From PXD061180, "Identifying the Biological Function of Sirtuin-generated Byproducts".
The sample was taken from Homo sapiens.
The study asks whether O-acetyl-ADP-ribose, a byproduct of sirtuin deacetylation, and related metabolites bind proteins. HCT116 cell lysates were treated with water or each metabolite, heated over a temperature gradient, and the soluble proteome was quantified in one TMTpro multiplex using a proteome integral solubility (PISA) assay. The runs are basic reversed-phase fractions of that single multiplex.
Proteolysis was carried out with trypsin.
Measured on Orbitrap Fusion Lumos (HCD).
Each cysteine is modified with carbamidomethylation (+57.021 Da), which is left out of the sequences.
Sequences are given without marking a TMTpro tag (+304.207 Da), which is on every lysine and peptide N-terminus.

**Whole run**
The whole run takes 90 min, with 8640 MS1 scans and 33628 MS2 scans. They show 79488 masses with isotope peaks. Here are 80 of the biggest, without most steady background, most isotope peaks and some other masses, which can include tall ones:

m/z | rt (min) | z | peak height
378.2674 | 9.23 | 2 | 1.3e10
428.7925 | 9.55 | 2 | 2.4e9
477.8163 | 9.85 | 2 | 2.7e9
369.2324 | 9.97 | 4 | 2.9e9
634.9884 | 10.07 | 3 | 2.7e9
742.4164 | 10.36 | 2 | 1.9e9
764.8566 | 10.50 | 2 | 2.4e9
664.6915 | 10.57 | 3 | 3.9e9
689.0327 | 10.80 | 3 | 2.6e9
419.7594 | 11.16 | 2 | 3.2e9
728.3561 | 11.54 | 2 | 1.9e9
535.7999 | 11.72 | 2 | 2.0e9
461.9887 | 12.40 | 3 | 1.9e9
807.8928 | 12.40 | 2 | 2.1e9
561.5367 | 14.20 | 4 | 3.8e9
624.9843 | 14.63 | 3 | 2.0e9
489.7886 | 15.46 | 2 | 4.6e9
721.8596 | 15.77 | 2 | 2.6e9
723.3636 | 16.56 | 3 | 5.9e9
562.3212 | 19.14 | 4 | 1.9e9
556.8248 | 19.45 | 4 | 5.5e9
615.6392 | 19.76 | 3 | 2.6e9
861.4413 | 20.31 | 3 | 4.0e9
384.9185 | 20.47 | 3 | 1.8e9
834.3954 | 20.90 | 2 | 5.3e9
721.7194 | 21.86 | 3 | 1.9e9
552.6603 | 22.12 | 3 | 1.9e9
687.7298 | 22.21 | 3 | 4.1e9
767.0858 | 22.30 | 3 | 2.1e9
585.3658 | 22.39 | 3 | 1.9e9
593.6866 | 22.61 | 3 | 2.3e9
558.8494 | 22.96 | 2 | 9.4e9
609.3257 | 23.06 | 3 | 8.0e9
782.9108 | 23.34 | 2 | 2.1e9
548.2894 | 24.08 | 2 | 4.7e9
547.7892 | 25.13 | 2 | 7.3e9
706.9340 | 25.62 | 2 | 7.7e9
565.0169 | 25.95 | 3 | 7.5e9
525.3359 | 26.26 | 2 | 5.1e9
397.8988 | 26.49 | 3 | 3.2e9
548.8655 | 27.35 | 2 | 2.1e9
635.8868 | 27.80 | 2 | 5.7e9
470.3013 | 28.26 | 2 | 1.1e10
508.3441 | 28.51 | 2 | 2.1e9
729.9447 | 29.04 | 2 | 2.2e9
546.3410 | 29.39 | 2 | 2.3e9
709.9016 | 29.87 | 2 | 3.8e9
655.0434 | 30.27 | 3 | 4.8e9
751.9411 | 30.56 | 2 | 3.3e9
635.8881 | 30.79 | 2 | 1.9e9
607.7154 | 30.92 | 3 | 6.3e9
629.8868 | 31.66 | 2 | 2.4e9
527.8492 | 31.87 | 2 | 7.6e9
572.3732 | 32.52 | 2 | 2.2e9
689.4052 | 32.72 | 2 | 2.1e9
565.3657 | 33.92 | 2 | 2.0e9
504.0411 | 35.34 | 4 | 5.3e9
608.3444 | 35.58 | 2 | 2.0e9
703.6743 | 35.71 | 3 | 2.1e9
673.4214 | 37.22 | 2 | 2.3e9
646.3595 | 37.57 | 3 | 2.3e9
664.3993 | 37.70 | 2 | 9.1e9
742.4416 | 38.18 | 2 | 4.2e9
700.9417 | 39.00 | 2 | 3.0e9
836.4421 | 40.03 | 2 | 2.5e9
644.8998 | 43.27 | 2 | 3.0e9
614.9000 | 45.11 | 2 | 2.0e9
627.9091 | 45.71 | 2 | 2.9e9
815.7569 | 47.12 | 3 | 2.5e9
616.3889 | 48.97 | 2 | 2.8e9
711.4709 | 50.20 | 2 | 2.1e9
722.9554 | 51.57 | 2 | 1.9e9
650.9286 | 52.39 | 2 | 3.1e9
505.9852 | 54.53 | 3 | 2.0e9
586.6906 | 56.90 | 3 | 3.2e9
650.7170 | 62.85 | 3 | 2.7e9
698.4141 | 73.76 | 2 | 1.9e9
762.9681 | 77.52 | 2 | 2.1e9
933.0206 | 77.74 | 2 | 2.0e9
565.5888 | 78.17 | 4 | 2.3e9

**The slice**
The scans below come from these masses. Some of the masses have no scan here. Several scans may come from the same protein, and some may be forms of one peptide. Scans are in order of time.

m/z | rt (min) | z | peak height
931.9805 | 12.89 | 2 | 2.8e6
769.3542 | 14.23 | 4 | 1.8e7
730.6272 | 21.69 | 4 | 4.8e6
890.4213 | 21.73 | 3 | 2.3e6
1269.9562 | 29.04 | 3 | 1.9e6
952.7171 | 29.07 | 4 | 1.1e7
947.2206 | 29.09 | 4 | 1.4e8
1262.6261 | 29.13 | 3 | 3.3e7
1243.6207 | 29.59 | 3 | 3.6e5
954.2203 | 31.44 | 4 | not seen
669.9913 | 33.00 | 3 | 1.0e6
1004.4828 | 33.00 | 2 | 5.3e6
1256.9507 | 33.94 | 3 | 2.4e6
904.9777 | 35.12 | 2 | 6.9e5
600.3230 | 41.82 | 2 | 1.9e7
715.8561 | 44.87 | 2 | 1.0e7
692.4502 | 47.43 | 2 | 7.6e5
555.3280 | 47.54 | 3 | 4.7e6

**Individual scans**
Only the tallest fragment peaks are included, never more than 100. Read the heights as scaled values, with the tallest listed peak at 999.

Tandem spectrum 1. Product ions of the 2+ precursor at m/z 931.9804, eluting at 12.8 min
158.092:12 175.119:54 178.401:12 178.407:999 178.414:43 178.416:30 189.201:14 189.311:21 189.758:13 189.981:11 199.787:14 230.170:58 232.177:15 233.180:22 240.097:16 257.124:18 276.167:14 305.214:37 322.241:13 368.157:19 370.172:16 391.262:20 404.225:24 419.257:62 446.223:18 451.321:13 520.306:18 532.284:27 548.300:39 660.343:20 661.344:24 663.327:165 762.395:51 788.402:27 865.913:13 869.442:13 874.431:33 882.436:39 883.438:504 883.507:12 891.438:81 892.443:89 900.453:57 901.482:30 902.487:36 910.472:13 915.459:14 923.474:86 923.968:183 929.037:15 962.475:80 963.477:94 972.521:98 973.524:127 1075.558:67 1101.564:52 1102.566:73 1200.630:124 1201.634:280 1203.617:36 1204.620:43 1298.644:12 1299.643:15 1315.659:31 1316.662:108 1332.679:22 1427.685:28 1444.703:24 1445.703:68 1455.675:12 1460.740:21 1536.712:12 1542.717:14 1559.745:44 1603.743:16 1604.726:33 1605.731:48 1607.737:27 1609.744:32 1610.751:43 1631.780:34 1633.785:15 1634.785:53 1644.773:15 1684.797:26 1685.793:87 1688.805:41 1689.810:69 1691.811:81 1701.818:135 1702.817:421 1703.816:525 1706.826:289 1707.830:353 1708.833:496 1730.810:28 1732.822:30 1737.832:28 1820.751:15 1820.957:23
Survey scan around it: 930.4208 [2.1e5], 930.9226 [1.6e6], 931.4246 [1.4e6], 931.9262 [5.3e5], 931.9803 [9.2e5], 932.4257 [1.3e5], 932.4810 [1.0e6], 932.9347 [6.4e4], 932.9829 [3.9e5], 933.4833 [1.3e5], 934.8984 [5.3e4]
Labelled peaks: {"175.12": "y1", "276.17": "y2", "404.23": "y3", "532.28": "y4", "660.34": "y5", "788.40": "y6", "901.48": "y7", "972.52": "y8", "1101.56": "y9", "1200.63": "y10", "1315.66": "y11", "1444.70": "y12", "419.26": "b1", "548.30": "b2", "663.33": "b3", "762.40": "b4", "891.44": "b5", "962.48": "b6", "1075.56": "b7", "1203.62": "b8", "158.09": "y1-NH3", "1298.64": "y11-NH3", "1427.69": "y12-NH3", "391.26": "a1", "520.31": "a2", "923.47": "prec-NH3^2+", "305.21": "cleaved tag", "892.44": "b5 M+1", "923.97": "prec-NH3^2+ M+1", "963.48": "b6 M+1", "1204.62": "b8 M+1", "1299.64": "y11-NH3 M+1"}
Interpretation: NEDVEALQQQQTR
Estimated confidence: very strong, 99%

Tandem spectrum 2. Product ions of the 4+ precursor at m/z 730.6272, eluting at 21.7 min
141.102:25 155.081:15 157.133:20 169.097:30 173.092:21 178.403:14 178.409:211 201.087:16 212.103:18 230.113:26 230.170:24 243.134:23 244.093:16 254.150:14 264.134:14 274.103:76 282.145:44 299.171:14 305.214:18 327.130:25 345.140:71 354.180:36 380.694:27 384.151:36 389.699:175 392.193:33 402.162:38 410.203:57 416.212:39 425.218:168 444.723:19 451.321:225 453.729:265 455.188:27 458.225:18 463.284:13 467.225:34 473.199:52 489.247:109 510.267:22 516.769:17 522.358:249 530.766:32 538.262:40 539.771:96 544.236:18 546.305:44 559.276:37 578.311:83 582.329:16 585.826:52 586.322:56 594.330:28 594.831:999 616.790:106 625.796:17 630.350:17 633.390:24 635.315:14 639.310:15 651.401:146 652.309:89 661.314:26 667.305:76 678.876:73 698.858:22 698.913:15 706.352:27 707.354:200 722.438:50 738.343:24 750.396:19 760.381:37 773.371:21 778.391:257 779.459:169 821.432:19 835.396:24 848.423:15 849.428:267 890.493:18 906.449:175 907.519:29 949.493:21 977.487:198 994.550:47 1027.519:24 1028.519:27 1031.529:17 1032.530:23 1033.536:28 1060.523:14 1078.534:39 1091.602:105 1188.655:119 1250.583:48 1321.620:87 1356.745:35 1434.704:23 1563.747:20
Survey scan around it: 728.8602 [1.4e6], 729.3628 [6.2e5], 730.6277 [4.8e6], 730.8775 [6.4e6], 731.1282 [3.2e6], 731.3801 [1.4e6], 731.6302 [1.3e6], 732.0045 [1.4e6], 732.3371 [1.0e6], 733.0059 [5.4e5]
Labelled peaks: {"451.32": "y1", "522.36": "y2", "651.40": "y3", "722.44": "y4", "779.46": "y5", "907.52": "y6", "994.55": "y7", "1091.60": "y8", "546.31": "y8^2+", "1188.66": "y9", "594.83": "y9^2+", "630.35": "y10^2+", "1356.75": "y11", "678.88": "y11^2+", "463.28": "b2", "578.31": "b3", "707.35": "b4", "778.39": "b5", "849.43": "b6", "906.45": "b7", "977.49": "b8", "1078.53": "b9", "1250.58": "b11", "1321.62": "b12", "1434.70": "b13", "1563.75": "b14", "633.39": "y3-H2O", "890.49": "y6-NH3", "585.83": "y9-H2O^2+", "586.32": "y9-NH3^2+", "1027.52": "y19-NH3^2+", "760.38": "b5-H2O", "1060.52": "b9-H2O", "750.40": "a5", "821.43": "a6", "949.49": "a8", "141.10": "PA-CO internal", "155.08": "AT-H2O internal", "169.10": "PA internal", "173.09": "AT internal", "201.09": "EA internal", "212.10": "GAT-H2O internal", "230.11": "GAT internal", "243.13": "IE internal", "244.09": "GDA internal", "264.13": "PPS-H2O internal", "274.10": "TGD internal", "282.15": "PPS internal", "345.14": "ATGD internal", "410.20": "PPSQ internal", "467.23": "PPSQG internal", "538.26": "PPSQGA internal", "305.21": "cleaved tag"}
Interpretation: GTDEAAGATGDAIEPAPPSQGAEAK
Estimated confidence: very strong, 99%

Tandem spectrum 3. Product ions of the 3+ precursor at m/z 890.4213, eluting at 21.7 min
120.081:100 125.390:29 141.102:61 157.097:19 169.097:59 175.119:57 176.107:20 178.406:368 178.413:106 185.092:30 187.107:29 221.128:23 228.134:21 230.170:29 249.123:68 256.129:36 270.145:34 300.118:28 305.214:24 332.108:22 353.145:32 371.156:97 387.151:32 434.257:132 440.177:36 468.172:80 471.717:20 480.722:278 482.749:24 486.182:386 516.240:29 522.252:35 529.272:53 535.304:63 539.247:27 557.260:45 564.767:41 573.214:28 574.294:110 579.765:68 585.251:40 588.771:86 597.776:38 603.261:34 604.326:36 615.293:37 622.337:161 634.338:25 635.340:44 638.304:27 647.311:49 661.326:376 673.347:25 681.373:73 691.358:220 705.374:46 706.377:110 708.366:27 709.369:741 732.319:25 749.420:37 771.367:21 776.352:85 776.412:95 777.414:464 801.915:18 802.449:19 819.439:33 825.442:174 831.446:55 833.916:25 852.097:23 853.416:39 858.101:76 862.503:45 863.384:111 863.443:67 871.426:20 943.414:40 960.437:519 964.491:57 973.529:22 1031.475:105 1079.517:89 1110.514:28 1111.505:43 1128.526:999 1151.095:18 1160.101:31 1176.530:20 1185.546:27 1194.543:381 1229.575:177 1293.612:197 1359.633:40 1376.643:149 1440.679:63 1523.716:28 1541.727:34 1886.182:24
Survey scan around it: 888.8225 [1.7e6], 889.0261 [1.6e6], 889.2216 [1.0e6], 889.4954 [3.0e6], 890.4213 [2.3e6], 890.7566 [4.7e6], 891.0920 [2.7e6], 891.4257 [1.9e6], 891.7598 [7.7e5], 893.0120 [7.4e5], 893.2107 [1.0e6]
Labelled peaks: {"175.12": "y1", "574.29": "y5", "661.33": "y6", "776.35": "y7", "863.38": "y8", "960.44": "y9", "480.72": "y9^2+", "1031.48": "y10", "516.24": "y10^2+", "1128.53": "y11", "564.77": "y11^2+", "1229.58": "y12", "615.29": "y12^2+", "1376.64": "y13", "434.26": "b1", "535.30": "b2", "622.34": "b3", "709.37": "b4", "863.44": "b6", "964.49": "b7", "1079.52": "b8", "1194.54": "b9", "1293.61": "b10", "1440.68": "b11", "1541.73": "b12", "943.41": "y9-NH3", "471.72": "y9-H2O^2+", "1110.51": "y11-H2O", "1111.51": "y11-NH3", "604.33": "b3-H2O", "691.36": "b4-H2O", "1176.53": "b9-H2O", "1523.72": "b12-H2O", "681.37": "a4", "141.10": "PA-CO internal", "157.10": "SP-CO internal", "169.10": "PA internal", "185.09": "SP internal", "221.13": "FT-CO internal", "249.12": "FT internal", "256.13": "PGT internal", "270.15": "TPA internal", "300.12": "PSD internal", "332.11": "TDD internal", "371.16": "PGTD internal", "387.15": "PSDS internal", "486.18": "PGTDD internal", "585.25": "PGTDDV internal", "120.08": "imm(F)", "305.21": "cleaved tag"}
Interpretation: ETSSPGTDDVFTPAPSDSPSSQR
Estimated confidence: very strong, 99%

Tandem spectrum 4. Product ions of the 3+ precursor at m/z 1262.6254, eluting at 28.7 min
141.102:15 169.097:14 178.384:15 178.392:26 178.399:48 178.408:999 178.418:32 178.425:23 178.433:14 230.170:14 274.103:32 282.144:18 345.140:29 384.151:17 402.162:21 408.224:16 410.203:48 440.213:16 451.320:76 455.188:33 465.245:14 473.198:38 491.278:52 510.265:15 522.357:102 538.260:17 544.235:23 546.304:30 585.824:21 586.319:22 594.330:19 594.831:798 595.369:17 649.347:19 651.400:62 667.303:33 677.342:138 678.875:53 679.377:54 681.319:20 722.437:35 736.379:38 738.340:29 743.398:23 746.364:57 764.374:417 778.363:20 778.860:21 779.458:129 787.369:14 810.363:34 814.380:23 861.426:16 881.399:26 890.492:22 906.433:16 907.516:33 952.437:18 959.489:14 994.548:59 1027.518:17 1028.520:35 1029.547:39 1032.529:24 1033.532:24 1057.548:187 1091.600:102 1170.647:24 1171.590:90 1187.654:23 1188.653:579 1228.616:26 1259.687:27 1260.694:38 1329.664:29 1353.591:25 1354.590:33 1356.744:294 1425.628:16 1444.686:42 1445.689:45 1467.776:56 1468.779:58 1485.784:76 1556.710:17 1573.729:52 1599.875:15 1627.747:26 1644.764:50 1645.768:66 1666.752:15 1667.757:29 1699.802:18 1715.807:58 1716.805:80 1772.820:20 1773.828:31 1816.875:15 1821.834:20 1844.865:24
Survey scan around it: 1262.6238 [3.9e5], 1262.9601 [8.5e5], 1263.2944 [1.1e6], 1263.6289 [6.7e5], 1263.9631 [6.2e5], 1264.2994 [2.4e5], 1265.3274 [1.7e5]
Relative to scan 2, the neutral mass is about 866.37 Da heavier. Shared peaks include scan 2's y6, y7, y8, y8^2+, y9, y9^2+, y11 and y11^2+. Moved by the same mass: that scan's b2 to 1329.66 (b11 here), b3 to 1444.69 (b12 here), b4 to 1573.73 (b13 here), b5 to 1644.76 (b14 here), b6 to 1715.81 (b15 here).
Labelled peaks: {"451.32": "y1", "522.36": "y2", "651.40": "y3", "722.44": "y4", "779.46": "y5", "907.52": "y6", "994.55": "y7", "1091.60": "y8", "546.30": "y8^2+", "1188.65": "y9", "594.83": "y9^2+", "1259.69": "y10", "1356.74": "y11", "678.88": "y11^2+", "1485.78": "y12", "743.40": "y12^2+", "491.28": "b2", "677.34": "b4", "764.37": "b5", "861.43": "b6", "1057.55": "b8", "1171.59": "b9", "1228.62": "b10", "1329.66": "b11", "1444.69": "b12", "1573.73": "b13", "1644.76": "b14", "1715.81": "b15", "1772.82": "b16", "890.49": "y6-NH3", "1170.65": "y9-H2O", "585.82": "y9-H2O^2+", "586.32": "y9-NH3^2+", "1467.78": "y12-H2O", "1027.52": "y19-NH3^2+", "746.36": "b5-H2O", "1556.71": "b13-NH3", "1627.75": "b14-NH3", "649.35": "a4", "736.38": "a5", "1029.55": "a8", "141.10": "PA-CO internal", "169.10": "PA internal", "274.10": "GES internal", "282.14": "SPP internal", "345.14": "ATGD internal", "408.22": "PPVN internal", "410.20": "PPSQ internal", "465.25": "PPVNG internal", "538.26": "PPSQGA internal", "679.38": "y11^2+ M+1", "1260.69": "y10 M+1", "1445.69": "b12 M+1", "1468.78": "y12-H2O M+1", "1645.77": "b14 M+1", "1716.81": "b15 M+1", "1773.83": "b16 M+1"}
Interpretation: GEGESPPVNGTDEAAGATGDAIEPAPPSQGAEAK
Estimated confidence: very strong, 99%

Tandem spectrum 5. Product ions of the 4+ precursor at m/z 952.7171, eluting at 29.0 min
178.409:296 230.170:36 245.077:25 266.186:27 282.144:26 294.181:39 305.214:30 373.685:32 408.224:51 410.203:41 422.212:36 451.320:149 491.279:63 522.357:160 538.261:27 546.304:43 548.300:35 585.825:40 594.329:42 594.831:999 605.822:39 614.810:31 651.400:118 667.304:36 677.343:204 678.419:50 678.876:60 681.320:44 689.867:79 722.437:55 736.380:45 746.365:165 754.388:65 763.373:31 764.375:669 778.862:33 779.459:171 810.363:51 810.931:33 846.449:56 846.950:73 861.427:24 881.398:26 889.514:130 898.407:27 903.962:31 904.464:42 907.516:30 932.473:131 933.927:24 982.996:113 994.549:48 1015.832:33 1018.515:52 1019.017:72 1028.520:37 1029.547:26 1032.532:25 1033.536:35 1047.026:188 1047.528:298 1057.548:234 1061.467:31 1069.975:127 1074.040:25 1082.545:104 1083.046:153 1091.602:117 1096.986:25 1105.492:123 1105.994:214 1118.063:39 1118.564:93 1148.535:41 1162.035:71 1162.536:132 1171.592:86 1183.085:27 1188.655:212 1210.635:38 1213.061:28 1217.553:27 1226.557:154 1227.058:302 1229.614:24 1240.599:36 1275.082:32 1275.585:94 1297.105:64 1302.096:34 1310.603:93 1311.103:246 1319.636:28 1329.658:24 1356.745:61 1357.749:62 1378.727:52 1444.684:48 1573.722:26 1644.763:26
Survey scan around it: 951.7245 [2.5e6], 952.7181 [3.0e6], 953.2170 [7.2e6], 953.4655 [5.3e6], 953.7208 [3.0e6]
Compared with scan 4, this peptide measures about 21.98 Da heavier. Recurring here: scan 4's y6, y7, y8, y8^2+, y9, y9^2+, y11 and y11^2+. Shifted by that mass, divided by the ion's charge: that scan's y12^2+ to 754.39.
Labelled peaks: {"451.32": "y1", "522.36": "y2", "651.40": "y3", "722.44": "y4", "779.46": "y5", "907.52": "y6", "994.55": "y7", "1091.60": "y8", "546.30": "y8^2+", "1188.66": "y9", "594.83": "y9^2+", "1356.75": "y11", "678.88": "y11^2+", "754.39": "y12^2+", "810.93": "y13^2+", "846.45": "y14^2+", "903.96": "y15^2+", "932.47": "y16^2+", "983.00": "y17^2+", "1018.52": "y18^2+", "1047.03": "y19^2+", "1082.55": "y20^2+", "1118.06": "y21^2+", "491.28": "b2", "548.30": "b3", "677.34": "b4", "764.38": "b5", "861.43": "b6", "1057.55": "b8", "1171.59": "b9", "1329.66": "b11", "1444.68": "b12", "1573.72": "b13", "1644.76": "b14", "889.51": "y6-H2O", "585.83": "y9-H2O^2+", "1074.04": "y20-NH3^2+", "746.37": "b5-H2O", "736.38": "a5", "1029.55": "a8", "245.08": "DE internal", "282.14": "SPP internal", "294.18": "PPV internal", "408.22": "PPVN internal", "410.20": "PPSQ internal", "538.26": "PPSQGA internal", "305.21": "cleaved tag", "846.95": "y14^2+ M+1", "904.46": "y15^2+ M+1", "1019.02": "y18^2+ M+1", "1047.53": "y19^2+ M+1", "1083.05": "y20^2+ M+1", "1118.56": "y21^2+ M+1", "1357.75": "y11 M+1"}
Interpretation: GEGESPPVNGTDEAAGATGDAIEPAPPSQGAEAK with a sodium ion in place of a proton (+21.982 Da) (unlocalised)
Estimated confidence: strong, 90%

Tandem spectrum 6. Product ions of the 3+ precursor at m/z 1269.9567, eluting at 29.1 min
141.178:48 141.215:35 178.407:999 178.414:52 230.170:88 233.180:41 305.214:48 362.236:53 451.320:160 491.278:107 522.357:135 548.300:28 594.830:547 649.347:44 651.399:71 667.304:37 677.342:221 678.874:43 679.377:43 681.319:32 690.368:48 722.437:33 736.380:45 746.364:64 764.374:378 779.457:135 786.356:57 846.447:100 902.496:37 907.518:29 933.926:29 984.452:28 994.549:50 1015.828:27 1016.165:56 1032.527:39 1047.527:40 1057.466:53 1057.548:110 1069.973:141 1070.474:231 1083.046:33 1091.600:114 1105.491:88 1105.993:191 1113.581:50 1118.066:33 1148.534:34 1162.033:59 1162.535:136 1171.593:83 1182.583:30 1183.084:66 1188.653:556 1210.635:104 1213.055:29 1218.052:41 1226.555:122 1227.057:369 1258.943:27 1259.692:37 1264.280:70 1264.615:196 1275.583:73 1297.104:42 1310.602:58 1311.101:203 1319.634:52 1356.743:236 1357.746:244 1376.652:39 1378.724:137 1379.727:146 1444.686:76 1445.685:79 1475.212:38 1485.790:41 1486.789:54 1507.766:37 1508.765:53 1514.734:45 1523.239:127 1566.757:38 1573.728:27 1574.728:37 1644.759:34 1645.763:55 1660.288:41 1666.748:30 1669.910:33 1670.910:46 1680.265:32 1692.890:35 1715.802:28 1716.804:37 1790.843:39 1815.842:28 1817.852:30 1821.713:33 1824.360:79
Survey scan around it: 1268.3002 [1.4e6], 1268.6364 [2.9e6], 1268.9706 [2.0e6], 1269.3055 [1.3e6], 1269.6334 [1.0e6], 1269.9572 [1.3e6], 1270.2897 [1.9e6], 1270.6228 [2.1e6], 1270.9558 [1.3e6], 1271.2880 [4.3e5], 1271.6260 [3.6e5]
The same neutral mass as scan 5, at another charge and at about the same time. A modification may sit on another residue here, which would move the fragments between the two sites. Shared peaks include that scan's y6, y7, y8, y9, y9^2+, y11, y11^2+ and y21^2+.
Labelled peaks: {"451.32": "y1", "522.36": "y2", "651.40": "y3", "722.44": "y4", "779.46": "y5", "907.52": "y6", "994.55": "y7", "1091.60": "y8", "1188.65": "y9", "594.83": "y9^2+", "1259.69": "y10", "1356.74": "y11", "678.87": "y11^2+", "1485.79": "y12", "1669.91": "y14", "1118.07": "y21^2+", "1182.58": "y22^2+", "362.24": "b1", "491.28": "b2", "548.30": "b3", "677.34": "b4", "764.37": "b5", "1057.55": "b8", "1171.59": "b9", "1444.69": "b12", "1573.73": "b13", "1644.76": "b14", "1715.80": "b15", "746.36": "b5-H2O", "649.35": "a4", "736.38": "a5", "1264.28": "prec-NH3^3+", "305.21": "cleaved tag", "679.38": "y11^2+ M+1", "1183.08": "y22^2+ M+1", "1264.62": "prec-NH3^3+ M+1", "1357.75": "y11 M+1", "1445.69": "b12 M+1", "1486.79": "y12 M+1", "1574.73": "b13 M+1", "1645.76": "b14 M+1", "1670.91": "y14 M+1", "1716.80": "b15 M+1"}
Interpretation: GEGESPPVNGTDEAAGATGDAIEPAPPSQGAEAK, carrying a sodium ion in place of a proton (+21.982 Da) at an undetermined site
Estimated confidence: strong, 90%

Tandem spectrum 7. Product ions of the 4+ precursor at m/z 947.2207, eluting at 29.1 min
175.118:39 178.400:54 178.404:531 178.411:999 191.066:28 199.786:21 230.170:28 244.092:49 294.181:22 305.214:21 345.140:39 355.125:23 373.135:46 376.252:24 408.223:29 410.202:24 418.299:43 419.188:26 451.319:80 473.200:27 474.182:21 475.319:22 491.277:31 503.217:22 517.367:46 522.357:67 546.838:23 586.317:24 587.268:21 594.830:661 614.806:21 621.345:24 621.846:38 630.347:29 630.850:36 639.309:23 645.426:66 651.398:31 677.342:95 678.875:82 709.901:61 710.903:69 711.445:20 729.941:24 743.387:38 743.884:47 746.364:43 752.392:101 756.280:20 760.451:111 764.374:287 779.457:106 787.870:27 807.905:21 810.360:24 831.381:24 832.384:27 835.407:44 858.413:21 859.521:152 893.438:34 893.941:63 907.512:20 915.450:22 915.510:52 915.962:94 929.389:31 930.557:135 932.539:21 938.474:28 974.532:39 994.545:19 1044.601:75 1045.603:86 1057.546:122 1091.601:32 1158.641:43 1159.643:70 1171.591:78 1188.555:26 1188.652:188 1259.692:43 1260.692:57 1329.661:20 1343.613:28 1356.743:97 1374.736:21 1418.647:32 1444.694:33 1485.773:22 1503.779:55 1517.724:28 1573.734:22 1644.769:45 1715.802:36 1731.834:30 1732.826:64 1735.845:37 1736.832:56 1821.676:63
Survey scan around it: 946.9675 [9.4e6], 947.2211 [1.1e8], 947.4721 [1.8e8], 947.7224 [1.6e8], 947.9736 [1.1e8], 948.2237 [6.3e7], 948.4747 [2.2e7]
The same neutral mass as scan 4, at another charge and at about the same time. Recurring here: that scan's y7, y8, y9, y9^2+, y10, y11, y11^2+ and y12.
Labelled peaks: {"451.32": "y1", "522.36": "y2", "651.40": "y3", "779.46": "y5", "907.51": "y6", "994.55": "y7", "1091.60": "y8", "1188.65": "y9", "594.83": "y9^2+", "1259.69": "y10", "630.35": "y10^2+", "1356.74": "y11", "678.88": "y11^2+", "1485.77": "y12", "491.28": "b2", "677.34": "b4", "764.37": "b5", "1057.55": "b8", "1171.59": "b9", "1329.66": "b11", "1444.69": "b12", "1573.73": "b13", "1644.77": "b14", "1715.80": "b15", "586.32": "y9-NH3^2+", "621.35": "y10-H2O^2+", "746.36": "b5-H2O", "244.09": "GDA internal", "294.18": "PPV internal", "345.14": "ATGD internal", "408.22": "PPVN internal", "410.20": "PPSQ internal", "305.21": "cleaved tag", "630.85": "y10^2+ M+1", "1260.69": "y10 M+1"}
Interpretation: GEGESPPVNGTDEAAGATGDAIEPAPPSQGAEAK
Estimated confidence: very strong, 99%

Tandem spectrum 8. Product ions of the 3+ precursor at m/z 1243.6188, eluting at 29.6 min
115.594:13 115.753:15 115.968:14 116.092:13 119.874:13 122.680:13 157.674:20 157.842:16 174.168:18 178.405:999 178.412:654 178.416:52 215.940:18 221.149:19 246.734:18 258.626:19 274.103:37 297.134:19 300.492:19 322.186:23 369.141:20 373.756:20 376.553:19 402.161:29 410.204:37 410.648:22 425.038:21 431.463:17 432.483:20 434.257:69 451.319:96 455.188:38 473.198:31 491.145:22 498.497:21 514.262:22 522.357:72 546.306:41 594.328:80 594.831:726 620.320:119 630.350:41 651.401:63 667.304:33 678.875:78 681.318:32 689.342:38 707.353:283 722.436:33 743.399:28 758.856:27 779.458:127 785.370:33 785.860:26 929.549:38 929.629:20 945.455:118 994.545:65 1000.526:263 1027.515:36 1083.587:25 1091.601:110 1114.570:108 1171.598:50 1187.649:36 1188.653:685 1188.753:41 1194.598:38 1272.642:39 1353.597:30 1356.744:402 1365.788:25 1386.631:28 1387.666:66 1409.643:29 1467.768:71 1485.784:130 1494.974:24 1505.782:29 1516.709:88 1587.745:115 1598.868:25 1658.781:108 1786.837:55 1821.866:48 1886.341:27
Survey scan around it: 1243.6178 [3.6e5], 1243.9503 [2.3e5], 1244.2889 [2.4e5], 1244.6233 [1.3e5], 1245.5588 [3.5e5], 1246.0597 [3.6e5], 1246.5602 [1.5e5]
Compared with scan 7, this peptide measures about 57.02 Da lighter. The peaks in common include that scan's y7, y8, y9, y9^2+, y10^2+, y11, y11^2+ and y12. Moved by the same mass: scan 7's b2 to 434.26 (b1 here), b4 to 620.32 (b3 here), b5 to 707.35 (b4 here), b8 to 1000.53 (b7 here), b9 to 1114.57 (b8 here).
Labelled peaks: {"451.32": "y1", "522.36": "y2", "651.40": "y3", "722.44": "y4", "779.46": "y5", "994.55": "y7", "1091.60": "y8", "546.31": "y8^2+", "1188.65": "y9", "594.83": "y9^2+", "630.35": "y10^2+", "1356.74": "y11", "678.88": "y11^2+", "1485.78": "y12", "743.40": "y12^2+", "1598.87": "y13", "434.26": "b1", "620.32": "b3", "707.35": "b4", "1000.53": "b7", "1114.57": "b8", "1171.60": "b9", "1272.64": "b10", "1387.67": "b11", "1516.71": "b12", "1587.75": "b13", "1658.78": "b14", "1786.84": "b16", "1467.77": "y12-H2O", "1027.52": "y19-NH3^2+", "689.34": "b4-H2O", "274.10": "GES internal", "410.20": "PPSQ internal"}
Interpretation: EGESPPVNGTDEAAGATGDAIEPAPPSQGAEAK
Estimated confidence: very strong, 99%

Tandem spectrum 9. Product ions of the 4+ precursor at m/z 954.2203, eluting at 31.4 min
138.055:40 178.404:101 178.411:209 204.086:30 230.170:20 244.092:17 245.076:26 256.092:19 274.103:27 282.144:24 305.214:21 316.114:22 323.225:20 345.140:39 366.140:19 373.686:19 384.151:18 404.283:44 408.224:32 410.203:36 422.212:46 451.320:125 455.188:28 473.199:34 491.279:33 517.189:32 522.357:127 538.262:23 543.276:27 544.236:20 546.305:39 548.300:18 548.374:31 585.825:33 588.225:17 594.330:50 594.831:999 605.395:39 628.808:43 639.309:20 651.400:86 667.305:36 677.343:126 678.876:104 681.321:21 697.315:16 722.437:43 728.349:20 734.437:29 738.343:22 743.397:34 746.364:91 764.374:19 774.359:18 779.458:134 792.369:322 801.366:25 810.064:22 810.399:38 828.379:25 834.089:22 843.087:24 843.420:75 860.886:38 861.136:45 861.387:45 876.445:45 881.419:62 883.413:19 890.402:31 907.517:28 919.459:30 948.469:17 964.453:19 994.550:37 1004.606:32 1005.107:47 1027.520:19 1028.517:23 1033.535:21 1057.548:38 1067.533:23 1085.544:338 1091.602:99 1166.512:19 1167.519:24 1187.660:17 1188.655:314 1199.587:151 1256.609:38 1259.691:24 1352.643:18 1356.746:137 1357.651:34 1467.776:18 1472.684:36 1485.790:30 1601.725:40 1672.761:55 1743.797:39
Compared with scan 4, this peptide measures about 28.00 Da heavier. The peaks in common include scan 4's y8^2+, y9, y9^2+, y10, y11, y11^2+, y12 and y12^2+. Moved by the same mass: scan 4's b5 to 792.37, b8 to 1085.54, b9 to 1199.59, b10 to 1256.61, b11 to 1357.65.
Labelled peaks: {"451.32": "y1", "522.36": "y2", "651.40": "y3", "722.44": "y4", "779.46": "y5", "907.52": "y6", "994.55": "y7", "1091.60": "y8", "546.31": "y8^2+", "1188.66": "y9", "594.83": "y9^2+", "1259.69": "y10", "1356.75": "y11", "678.88": "y11^2+", "1485.79": "y12", "743.40": "y12^2+", "491.28": "b2", "548.30": "b3", "677.34": "b4", "792.37": "b5", "1085.54": "b8", "1199.59": "b9", "1256.61": "b10", "1357.65": "b11", "1472.68": "b12", "1601.73": "b13", "1672.76": "b14", "1743.80": "b15", "585.83": "y9-H2O^2+", "1467.78": "y12-H2O", "1027.52": "y19-NH3^2+", "774.36": "b5-H2O", "1067.53": "b8-H2O", "764.37": "a5", "1057.55": "a8", "244.09": "GDA internal", "245.08": "ES[Formyl] internal", "256.09": "GTD-H2O internal", "274.10": "GTD internal", "282.14": "PPS internal", "316.11": "EGE internal", "345.14": "ATGD internal", "408.22": "PPVN internal", "410.20": "PPSQ internal", "538.26": "PPSQGA internal", "305.21": "cleaved tag"}
Interpretation: GEGES[Formyl]PPVNGTDEAAGATGDAIEPAPPSQGAEAK
Estimated confidence: moderate, 70%

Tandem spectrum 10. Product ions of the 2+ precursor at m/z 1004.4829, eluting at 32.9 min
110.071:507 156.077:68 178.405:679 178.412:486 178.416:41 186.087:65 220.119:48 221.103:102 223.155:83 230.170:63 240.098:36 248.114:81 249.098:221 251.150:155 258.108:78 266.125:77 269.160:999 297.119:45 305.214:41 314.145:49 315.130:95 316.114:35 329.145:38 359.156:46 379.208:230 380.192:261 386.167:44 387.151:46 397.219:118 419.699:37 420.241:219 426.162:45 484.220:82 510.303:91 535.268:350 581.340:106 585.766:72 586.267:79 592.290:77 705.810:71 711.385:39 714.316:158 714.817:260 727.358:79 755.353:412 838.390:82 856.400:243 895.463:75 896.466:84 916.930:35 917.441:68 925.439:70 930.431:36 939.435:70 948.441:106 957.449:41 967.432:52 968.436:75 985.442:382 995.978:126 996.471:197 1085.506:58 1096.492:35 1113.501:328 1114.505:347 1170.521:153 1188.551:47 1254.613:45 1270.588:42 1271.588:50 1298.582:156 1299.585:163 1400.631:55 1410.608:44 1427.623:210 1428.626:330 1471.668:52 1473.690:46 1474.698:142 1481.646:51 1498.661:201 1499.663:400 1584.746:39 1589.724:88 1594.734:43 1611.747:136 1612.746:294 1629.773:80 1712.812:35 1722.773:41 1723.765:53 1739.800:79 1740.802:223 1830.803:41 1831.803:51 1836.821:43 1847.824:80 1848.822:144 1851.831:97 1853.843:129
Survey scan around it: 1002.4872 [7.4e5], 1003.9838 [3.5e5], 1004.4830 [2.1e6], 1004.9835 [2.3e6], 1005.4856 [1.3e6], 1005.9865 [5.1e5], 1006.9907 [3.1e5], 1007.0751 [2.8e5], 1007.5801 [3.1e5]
Labelled peaks: {"269.16": "y2", "397.22": "y3", "510.30": "y4", "581.34": "y5", "895.46": "y8", "1473.69": "y13", "420.24": "b1", "535.27": "b2", "592.29": "b3", "755.35": "b4", "856.40": "b5", "985.44": "b6", "1113.50": "b7", "1170.52": "b8", "1298.58": "b9", "1427.62": "b10", "1498.66": "b11", "1611.75": "b12", "1739.80": "b13", "251.15": "y2-H2O", "379.21": "y3-H2O", "380.19": "y3-NH3", "838.39": "b5-H2O", "967.43": "b6-H2O", "1410.61": "b10-NH3", "1481.65": "b11-NH3", "1722.77": "b13-NH3", "727.36": "a4", "957.45": "a6", "1085.51": "a7", "1270.59": "a9", "995.98": "prec-NH3^2+", "186.09": "QG internal", "240.10": "EQ-H2O internal", "258.11": "EQ internal", "266.13": "QH internal", "297.12": "EQG-H2O internal", "314.15": "QGQ internal", "315.13": "EQG internal", "329.15": "QEA internal", "359.16": "TEQ internal", "386.17": "GQEA internal", "110.07": "imm(H)", "305.21": "cleaved tag", "896.47": "y8 M+1", "996.47": "prec-NH3^2+ M+1", "1114.51": "b7 M+1", "1271.59": "a9 M+1", "1299.59": "b9 M+1", "1428.63": "b10 M+1", "1723.77": "b13-NH3 M+1"}
Interpretation: DDGYTEQGQEALQHL
Estimated confidence: very strong, 99%

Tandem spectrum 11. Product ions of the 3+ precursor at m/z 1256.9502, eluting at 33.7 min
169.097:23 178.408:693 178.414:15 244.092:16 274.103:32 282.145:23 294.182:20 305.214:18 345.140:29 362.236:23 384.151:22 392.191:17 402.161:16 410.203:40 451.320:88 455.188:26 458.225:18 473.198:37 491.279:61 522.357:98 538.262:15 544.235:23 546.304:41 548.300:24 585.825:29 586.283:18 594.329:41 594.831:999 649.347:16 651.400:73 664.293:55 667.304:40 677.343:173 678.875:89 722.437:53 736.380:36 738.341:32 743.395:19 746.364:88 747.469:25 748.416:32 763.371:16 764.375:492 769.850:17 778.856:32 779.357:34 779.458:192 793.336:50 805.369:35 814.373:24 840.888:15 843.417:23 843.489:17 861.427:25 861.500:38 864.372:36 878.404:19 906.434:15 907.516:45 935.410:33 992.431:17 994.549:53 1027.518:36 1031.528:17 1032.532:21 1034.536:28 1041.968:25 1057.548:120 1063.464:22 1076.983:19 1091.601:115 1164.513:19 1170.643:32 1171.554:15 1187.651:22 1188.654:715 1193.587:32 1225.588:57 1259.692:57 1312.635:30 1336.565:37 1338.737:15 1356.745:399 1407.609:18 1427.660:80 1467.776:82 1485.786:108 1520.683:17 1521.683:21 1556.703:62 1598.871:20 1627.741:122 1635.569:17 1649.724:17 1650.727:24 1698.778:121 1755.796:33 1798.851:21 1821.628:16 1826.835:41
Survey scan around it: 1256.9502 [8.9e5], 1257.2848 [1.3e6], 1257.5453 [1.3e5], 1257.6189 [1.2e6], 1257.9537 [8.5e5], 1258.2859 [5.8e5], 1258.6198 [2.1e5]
Against scan 7, this peptide measures about 17.02 Da lighter. Recurring here: that scan's y7, y8, y9, y9^2+, y10, y11, y11^2+ and y12. Shifted by that mass: that scan's b11 to 1312.64, b12 to 1427.66, b13 to 1556.70, b14 to 1627.74, b15 to 1698.78.
Labelled peaks: {"451.32": "y1", "522.36": "y2", "651.40": "y3", "722.44": "y4", "779.46": "y5", "907.52": "y6", "994.55": "y7", "1091.60": "y8", "546.30": "y8^2+", "1188.65": "y9", "594.83": "y9^2+", "1259.69": "y10", "1356.75": "y11", "678.88": "y11^2+", "1485.79": "y12", "743.40": "y12^2+", "1598.87": "y13", "362.24": "b1", "491.28": "b2", "548.30": "b3", "677.34": "b4", "764.38": "b5", "861.43": "b6", "1057.55": "b8", "1312.64": "b11", "1427.66": "b12", "1556.70": "b13", "1627.74": "b14", "1698.78": "b15", "1755.80": "b16", "1826.84": "b17", "1170.64": "y9-H2O", "585.83": "y9-H2O^2+", "1338.74": "y11-H2O", "1467.78": "y12-H2O", "1027.52": "y19-NH3^2+", "746.36": "b5-H2O", "843.42": "b6-H2O", "649.35": "a4", "736.38": "a5", "1798.85": "a17", "169.10": "PA internal", "244.09": "GDA internal", "274.10": "GES internal", "282.15": "SPP internal", "294.18": "PPV internal", "345.14": "ATGD internal", "410.20": "PPSQ internal", "538.26": "PPSQGA internal", "305.21": "cleaved tag"}
Interpretation: GEGESPPVN[Ammonia-loss]GTDEAAGATGDAIEPAPPSQGAEAK
Estimated confidence: moderate, 70%

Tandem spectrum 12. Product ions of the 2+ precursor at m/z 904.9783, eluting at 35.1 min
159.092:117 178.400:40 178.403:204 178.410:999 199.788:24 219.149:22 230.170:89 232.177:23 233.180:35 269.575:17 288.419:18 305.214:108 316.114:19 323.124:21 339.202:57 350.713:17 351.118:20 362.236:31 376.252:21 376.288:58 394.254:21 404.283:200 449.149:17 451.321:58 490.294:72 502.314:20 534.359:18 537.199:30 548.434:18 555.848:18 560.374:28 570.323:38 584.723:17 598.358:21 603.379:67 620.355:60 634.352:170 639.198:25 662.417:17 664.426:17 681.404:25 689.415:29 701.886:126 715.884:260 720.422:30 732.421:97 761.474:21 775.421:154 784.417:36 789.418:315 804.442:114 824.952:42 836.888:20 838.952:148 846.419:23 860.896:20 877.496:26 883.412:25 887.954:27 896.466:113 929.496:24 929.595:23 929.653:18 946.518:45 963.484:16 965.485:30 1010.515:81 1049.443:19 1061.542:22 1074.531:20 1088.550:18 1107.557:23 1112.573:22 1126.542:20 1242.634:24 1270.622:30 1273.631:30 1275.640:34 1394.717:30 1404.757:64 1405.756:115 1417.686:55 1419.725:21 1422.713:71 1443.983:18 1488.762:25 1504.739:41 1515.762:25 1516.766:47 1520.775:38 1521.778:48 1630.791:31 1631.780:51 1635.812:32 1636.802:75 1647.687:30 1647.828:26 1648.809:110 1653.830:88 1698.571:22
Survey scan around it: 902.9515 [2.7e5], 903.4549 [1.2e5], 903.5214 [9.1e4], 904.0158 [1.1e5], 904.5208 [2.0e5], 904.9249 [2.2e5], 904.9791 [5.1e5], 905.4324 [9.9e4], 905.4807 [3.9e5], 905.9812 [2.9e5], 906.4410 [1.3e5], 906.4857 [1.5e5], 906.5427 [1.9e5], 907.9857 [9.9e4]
Labelled peaks: none
Interpretation: no reliable match

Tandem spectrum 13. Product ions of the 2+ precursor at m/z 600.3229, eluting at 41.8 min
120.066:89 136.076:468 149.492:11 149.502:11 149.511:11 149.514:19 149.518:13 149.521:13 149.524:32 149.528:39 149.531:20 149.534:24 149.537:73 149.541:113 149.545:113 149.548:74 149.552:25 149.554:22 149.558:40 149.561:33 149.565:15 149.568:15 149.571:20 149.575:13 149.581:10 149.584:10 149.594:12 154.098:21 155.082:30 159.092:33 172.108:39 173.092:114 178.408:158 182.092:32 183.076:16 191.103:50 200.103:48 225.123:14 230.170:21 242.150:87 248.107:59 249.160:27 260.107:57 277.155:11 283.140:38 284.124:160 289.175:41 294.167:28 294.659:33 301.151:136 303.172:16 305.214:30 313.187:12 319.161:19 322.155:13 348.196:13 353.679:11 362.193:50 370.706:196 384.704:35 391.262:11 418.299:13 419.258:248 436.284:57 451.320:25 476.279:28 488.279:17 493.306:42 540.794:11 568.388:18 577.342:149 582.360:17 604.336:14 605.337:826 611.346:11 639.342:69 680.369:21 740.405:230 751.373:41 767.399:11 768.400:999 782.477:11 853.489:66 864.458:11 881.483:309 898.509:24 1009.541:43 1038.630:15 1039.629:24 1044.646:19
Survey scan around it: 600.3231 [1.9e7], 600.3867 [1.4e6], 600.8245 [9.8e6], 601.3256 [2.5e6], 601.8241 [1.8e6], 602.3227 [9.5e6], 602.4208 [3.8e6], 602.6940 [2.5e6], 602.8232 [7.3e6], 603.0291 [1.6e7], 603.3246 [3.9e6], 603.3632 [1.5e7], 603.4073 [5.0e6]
Labelled peaks: {"120.07": "y1", "191.10": "y2", "319.16": "y3", "419.26": "b1", "605.34": "b2", "768.40": "b3", "881.48": "b4", "1009.54": "b5", "173.09": "y2-H2O", "301.15": "y3-H2O", "751.37": "b3-NH3", "864.46": "b4-NH3", "391.26": "a1", "577.34": "a2", "740.41": "a3", "853.49": "a4", "172.11": "QA-CO internal", "200.10": "QA internal", "242.15": "IQ internal", "249.16": "YI-CO internal", "277.16": "YI internal", "313.19": "IQA internal", "136.08": "imm(Y)", "159.09": "imm(W)", "305.21": "cleaved tag"}
Interpretation: NWYIQAT
Estimated confidence: very strong, 98%

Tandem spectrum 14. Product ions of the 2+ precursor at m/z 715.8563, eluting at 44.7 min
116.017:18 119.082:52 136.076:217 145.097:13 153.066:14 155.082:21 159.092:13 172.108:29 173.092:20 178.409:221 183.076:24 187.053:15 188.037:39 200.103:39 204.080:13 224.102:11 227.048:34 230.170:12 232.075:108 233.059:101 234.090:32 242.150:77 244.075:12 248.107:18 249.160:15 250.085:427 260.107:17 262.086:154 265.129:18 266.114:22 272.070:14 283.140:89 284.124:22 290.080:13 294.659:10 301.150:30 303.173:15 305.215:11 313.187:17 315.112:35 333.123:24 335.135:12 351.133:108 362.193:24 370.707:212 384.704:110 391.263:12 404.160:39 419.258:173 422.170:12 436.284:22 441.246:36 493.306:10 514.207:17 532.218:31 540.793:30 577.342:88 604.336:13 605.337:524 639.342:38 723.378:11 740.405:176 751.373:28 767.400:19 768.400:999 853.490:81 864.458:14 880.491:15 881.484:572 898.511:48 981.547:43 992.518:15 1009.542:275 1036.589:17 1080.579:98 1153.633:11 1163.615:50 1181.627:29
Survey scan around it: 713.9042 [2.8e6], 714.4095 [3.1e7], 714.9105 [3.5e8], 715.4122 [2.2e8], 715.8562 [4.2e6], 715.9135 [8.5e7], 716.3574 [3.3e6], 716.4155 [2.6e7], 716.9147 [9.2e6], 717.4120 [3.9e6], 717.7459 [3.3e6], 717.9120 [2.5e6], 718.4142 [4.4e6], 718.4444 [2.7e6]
Relative to scan 13, the neutral mass is about 231.07 Da heavier. Recurring here: that scan's b1, b2, b3, b4 and b5. Moved by the same mass: that scan's y1 to 351.13 (y3 here), y2 to 422.17 (y4 here).
Labelled peaks: {"250.09": "y2", "351.13": "y3", "422.17": "y4", "419.26": "b1", "605.34": "b2", "768.40": "b3", "881.48": "b4", "1009.54": "b5", "1080.58": "b6", "1181.63": "b7", "232.08": "y2-H2O", "333.12": "y3-H2O", "404.16": "y4-H2O", "532.22": "y5-H2O", "751.37": "b3-NH3", "864.46": "b4-NH3", "992.52": "b5-NH3", "1163.62": "b7-H2O", "391.26": "a1", "577.34": "a2", "740.41": "a3", "853.49": "a4", "981.55": "a5", "1153.63": "a7", "145.10": "AT-CO internal", "155.08": "AT-H2O internal", "172.11": "QA-CO internal", "173.09": "AT internal", "200.10": "QA internal", "234.09": "TC-CO internal", "242.15": "IQ internal", "244.08": "TC-H2O internal", "262.09": "TC internal", "283.14": "QAT-H2O internal", "301.15": "QAT internal", "313.19": "IQA internal", "136.08": "imm(Y)", "159.09": "imm(W)", "305.22": "cleaved tag"}
Interpretation: NWYIQATCA
Estimated confidence: very strong, 99%

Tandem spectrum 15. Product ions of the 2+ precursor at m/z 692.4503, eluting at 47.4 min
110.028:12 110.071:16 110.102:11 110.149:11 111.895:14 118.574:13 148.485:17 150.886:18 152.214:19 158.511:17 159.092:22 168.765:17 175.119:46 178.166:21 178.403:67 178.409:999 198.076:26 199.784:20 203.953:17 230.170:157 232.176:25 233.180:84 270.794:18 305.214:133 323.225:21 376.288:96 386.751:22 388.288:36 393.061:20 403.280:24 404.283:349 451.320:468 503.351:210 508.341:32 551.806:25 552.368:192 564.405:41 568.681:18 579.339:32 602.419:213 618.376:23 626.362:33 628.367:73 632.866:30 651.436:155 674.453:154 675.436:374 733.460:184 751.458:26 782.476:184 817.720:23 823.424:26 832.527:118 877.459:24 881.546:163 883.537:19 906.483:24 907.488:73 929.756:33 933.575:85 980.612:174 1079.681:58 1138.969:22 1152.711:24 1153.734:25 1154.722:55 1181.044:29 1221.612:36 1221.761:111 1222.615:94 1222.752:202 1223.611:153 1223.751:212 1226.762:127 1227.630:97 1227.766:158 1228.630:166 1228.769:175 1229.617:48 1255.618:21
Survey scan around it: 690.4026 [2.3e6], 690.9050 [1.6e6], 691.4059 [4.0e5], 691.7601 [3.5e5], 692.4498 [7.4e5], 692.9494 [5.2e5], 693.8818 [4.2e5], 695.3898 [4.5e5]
Labelled peaks: {"451.32": "y1", "552.37": "y2", "651.44": "y3", "782.48": "y4", "881.55": "y5", "980.61": "y6", "404.28": "b1", "503.35": "b2", "602.42": "b3", "733.46": "b4", "832.53": "b5", "933.58": "b6", "376.29": "a1", "305.21": "cleaved tag"}
Interpretation: VVVMVTK
Estimated confidence: very strong, 99%

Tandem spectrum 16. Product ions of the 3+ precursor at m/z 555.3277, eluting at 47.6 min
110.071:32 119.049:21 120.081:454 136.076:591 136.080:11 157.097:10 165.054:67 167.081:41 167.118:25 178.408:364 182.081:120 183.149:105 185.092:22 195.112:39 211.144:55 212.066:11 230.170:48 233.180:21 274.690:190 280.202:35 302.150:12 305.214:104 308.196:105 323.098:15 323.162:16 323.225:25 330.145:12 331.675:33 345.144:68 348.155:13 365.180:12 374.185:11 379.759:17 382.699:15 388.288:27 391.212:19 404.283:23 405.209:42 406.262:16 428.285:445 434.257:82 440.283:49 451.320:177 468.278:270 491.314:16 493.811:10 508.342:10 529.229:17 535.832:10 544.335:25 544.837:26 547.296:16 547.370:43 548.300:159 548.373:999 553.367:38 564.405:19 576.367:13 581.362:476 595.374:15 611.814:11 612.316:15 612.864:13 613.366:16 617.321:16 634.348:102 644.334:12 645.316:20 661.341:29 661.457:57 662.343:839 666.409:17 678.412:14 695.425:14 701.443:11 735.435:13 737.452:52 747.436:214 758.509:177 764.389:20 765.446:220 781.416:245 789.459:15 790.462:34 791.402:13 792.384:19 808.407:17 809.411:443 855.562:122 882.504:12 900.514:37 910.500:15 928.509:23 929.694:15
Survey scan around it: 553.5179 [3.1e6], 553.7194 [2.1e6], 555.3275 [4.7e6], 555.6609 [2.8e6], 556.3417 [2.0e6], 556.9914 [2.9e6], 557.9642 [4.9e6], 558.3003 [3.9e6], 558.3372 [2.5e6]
Labelled peaks: {"451.32": "y1", "548.37": "y2", "274.69": "y2^2+", "661.46": "y3", "758.51": "y4", "379.76": "y4^2+", "855.56": "y5", "428.29": "y5^2+", "434.26": "b1", "548.30": "b2", "662.34": "b3", "809.41": "b4", "644.33": "b3-H2O", "645.32": "b3-NH3", "791.40": "b4-H2O", "792.38": "b4-NH3", "406.26": "a1", "634.35": "a3", "781.42": "a4", "167.12": "PP-CO internal", "183.15": "PL-CO internal", "195.11": "PP internal", "211.14": "PL internal", "308.20": "PPL internal", "120.08": "imm(F)", "305.21": "cleaved tag"}
Interpretation: ENNFPPLPK
Estimated confidence: very strong, 99%

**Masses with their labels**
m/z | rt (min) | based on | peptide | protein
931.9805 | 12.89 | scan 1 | NEDVEALQQQQTR | RILPL1
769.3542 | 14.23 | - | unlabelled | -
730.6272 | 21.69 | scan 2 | GTDEAAGATGDAIEPAPPSQGAEAK | MARCKSL1
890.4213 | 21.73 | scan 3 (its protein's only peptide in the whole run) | ETSSPGTDDVFTPAPSDSPSSQR | SLC9A1 (rests on one peptide)
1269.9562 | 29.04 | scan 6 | GEGESPPVNGTDEAAGATGDAIEPAPPSQGAEAK + a sodium ion in place of a proton (+21.982 Da) (site open) | MARCKSL1
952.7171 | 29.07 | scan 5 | GEGESPPVNGTDEAAGATGDAIEPAPPSQGAEAK, carrying a sodium ion in place of a proton (+21.982 Da) at an undetermined site | MARCKSL1
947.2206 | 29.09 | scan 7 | GEGESPPVNGTDEAAGATGDAIEPAPPSQGAEAK | MARCKSL1
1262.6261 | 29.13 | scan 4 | GEGESPPVNGTDEAAGATGDAIEPAPPSQGAEAK | MARCKSL1
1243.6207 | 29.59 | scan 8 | EGESPPVNGTDEAAGATGDAIEPAPPSQGAEAK | MARCKSL1
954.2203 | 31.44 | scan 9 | GEGES[Formyl]PPVNGTDEAAGATGDAIEPAPPSQGAEAK (uncertain) | MARCKSL1, if the peptide is right
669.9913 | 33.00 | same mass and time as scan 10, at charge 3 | DDGYTEQGQEALQHL | RILPL1
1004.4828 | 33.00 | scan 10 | DDGYTEQGQEALQHL | RILPL1
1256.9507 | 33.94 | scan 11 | GEGESPPVN[Ammonia-loss]GTDEAAGATGDAIEPAPPSQGAEAK (uncertain) | MARCKSL1, if the peptide is right
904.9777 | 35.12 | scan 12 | unlabelled | -
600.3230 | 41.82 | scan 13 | NWYIQAT | ARF3 (or a close relative)
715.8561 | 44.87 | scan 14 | NWYIQATCA | ARF3 (or a close relative)
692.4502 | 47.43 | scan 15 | VVVMVTK | RAD23A (or a close relative)
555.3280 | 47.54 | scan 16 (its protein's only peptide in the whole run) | ENNFPPLPK | SCAMP4 (rests on one peptide)

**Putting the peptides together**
- Scans 1 and 10: 2 peptides of RILP-like protein 1 (RILPL1, Q5EBL4). These scans cover residues 188-200 and 389-403 of its 403 residues.
- Scans 2, 4, 5, 6, 7 and 8: 3 peptides of MARCKS-related protein (MARCKSL1, P49006). These scans cover residues 44-77 of its 195 residues. Scans 9 and 11 may belong here too.
- Scans 13 and 14: 2 peptides of ADP-ribosylation factor 3 (ARF3, P61204). These scans cover residues 152-160 of its 181 residues. Each could also come from a close relative.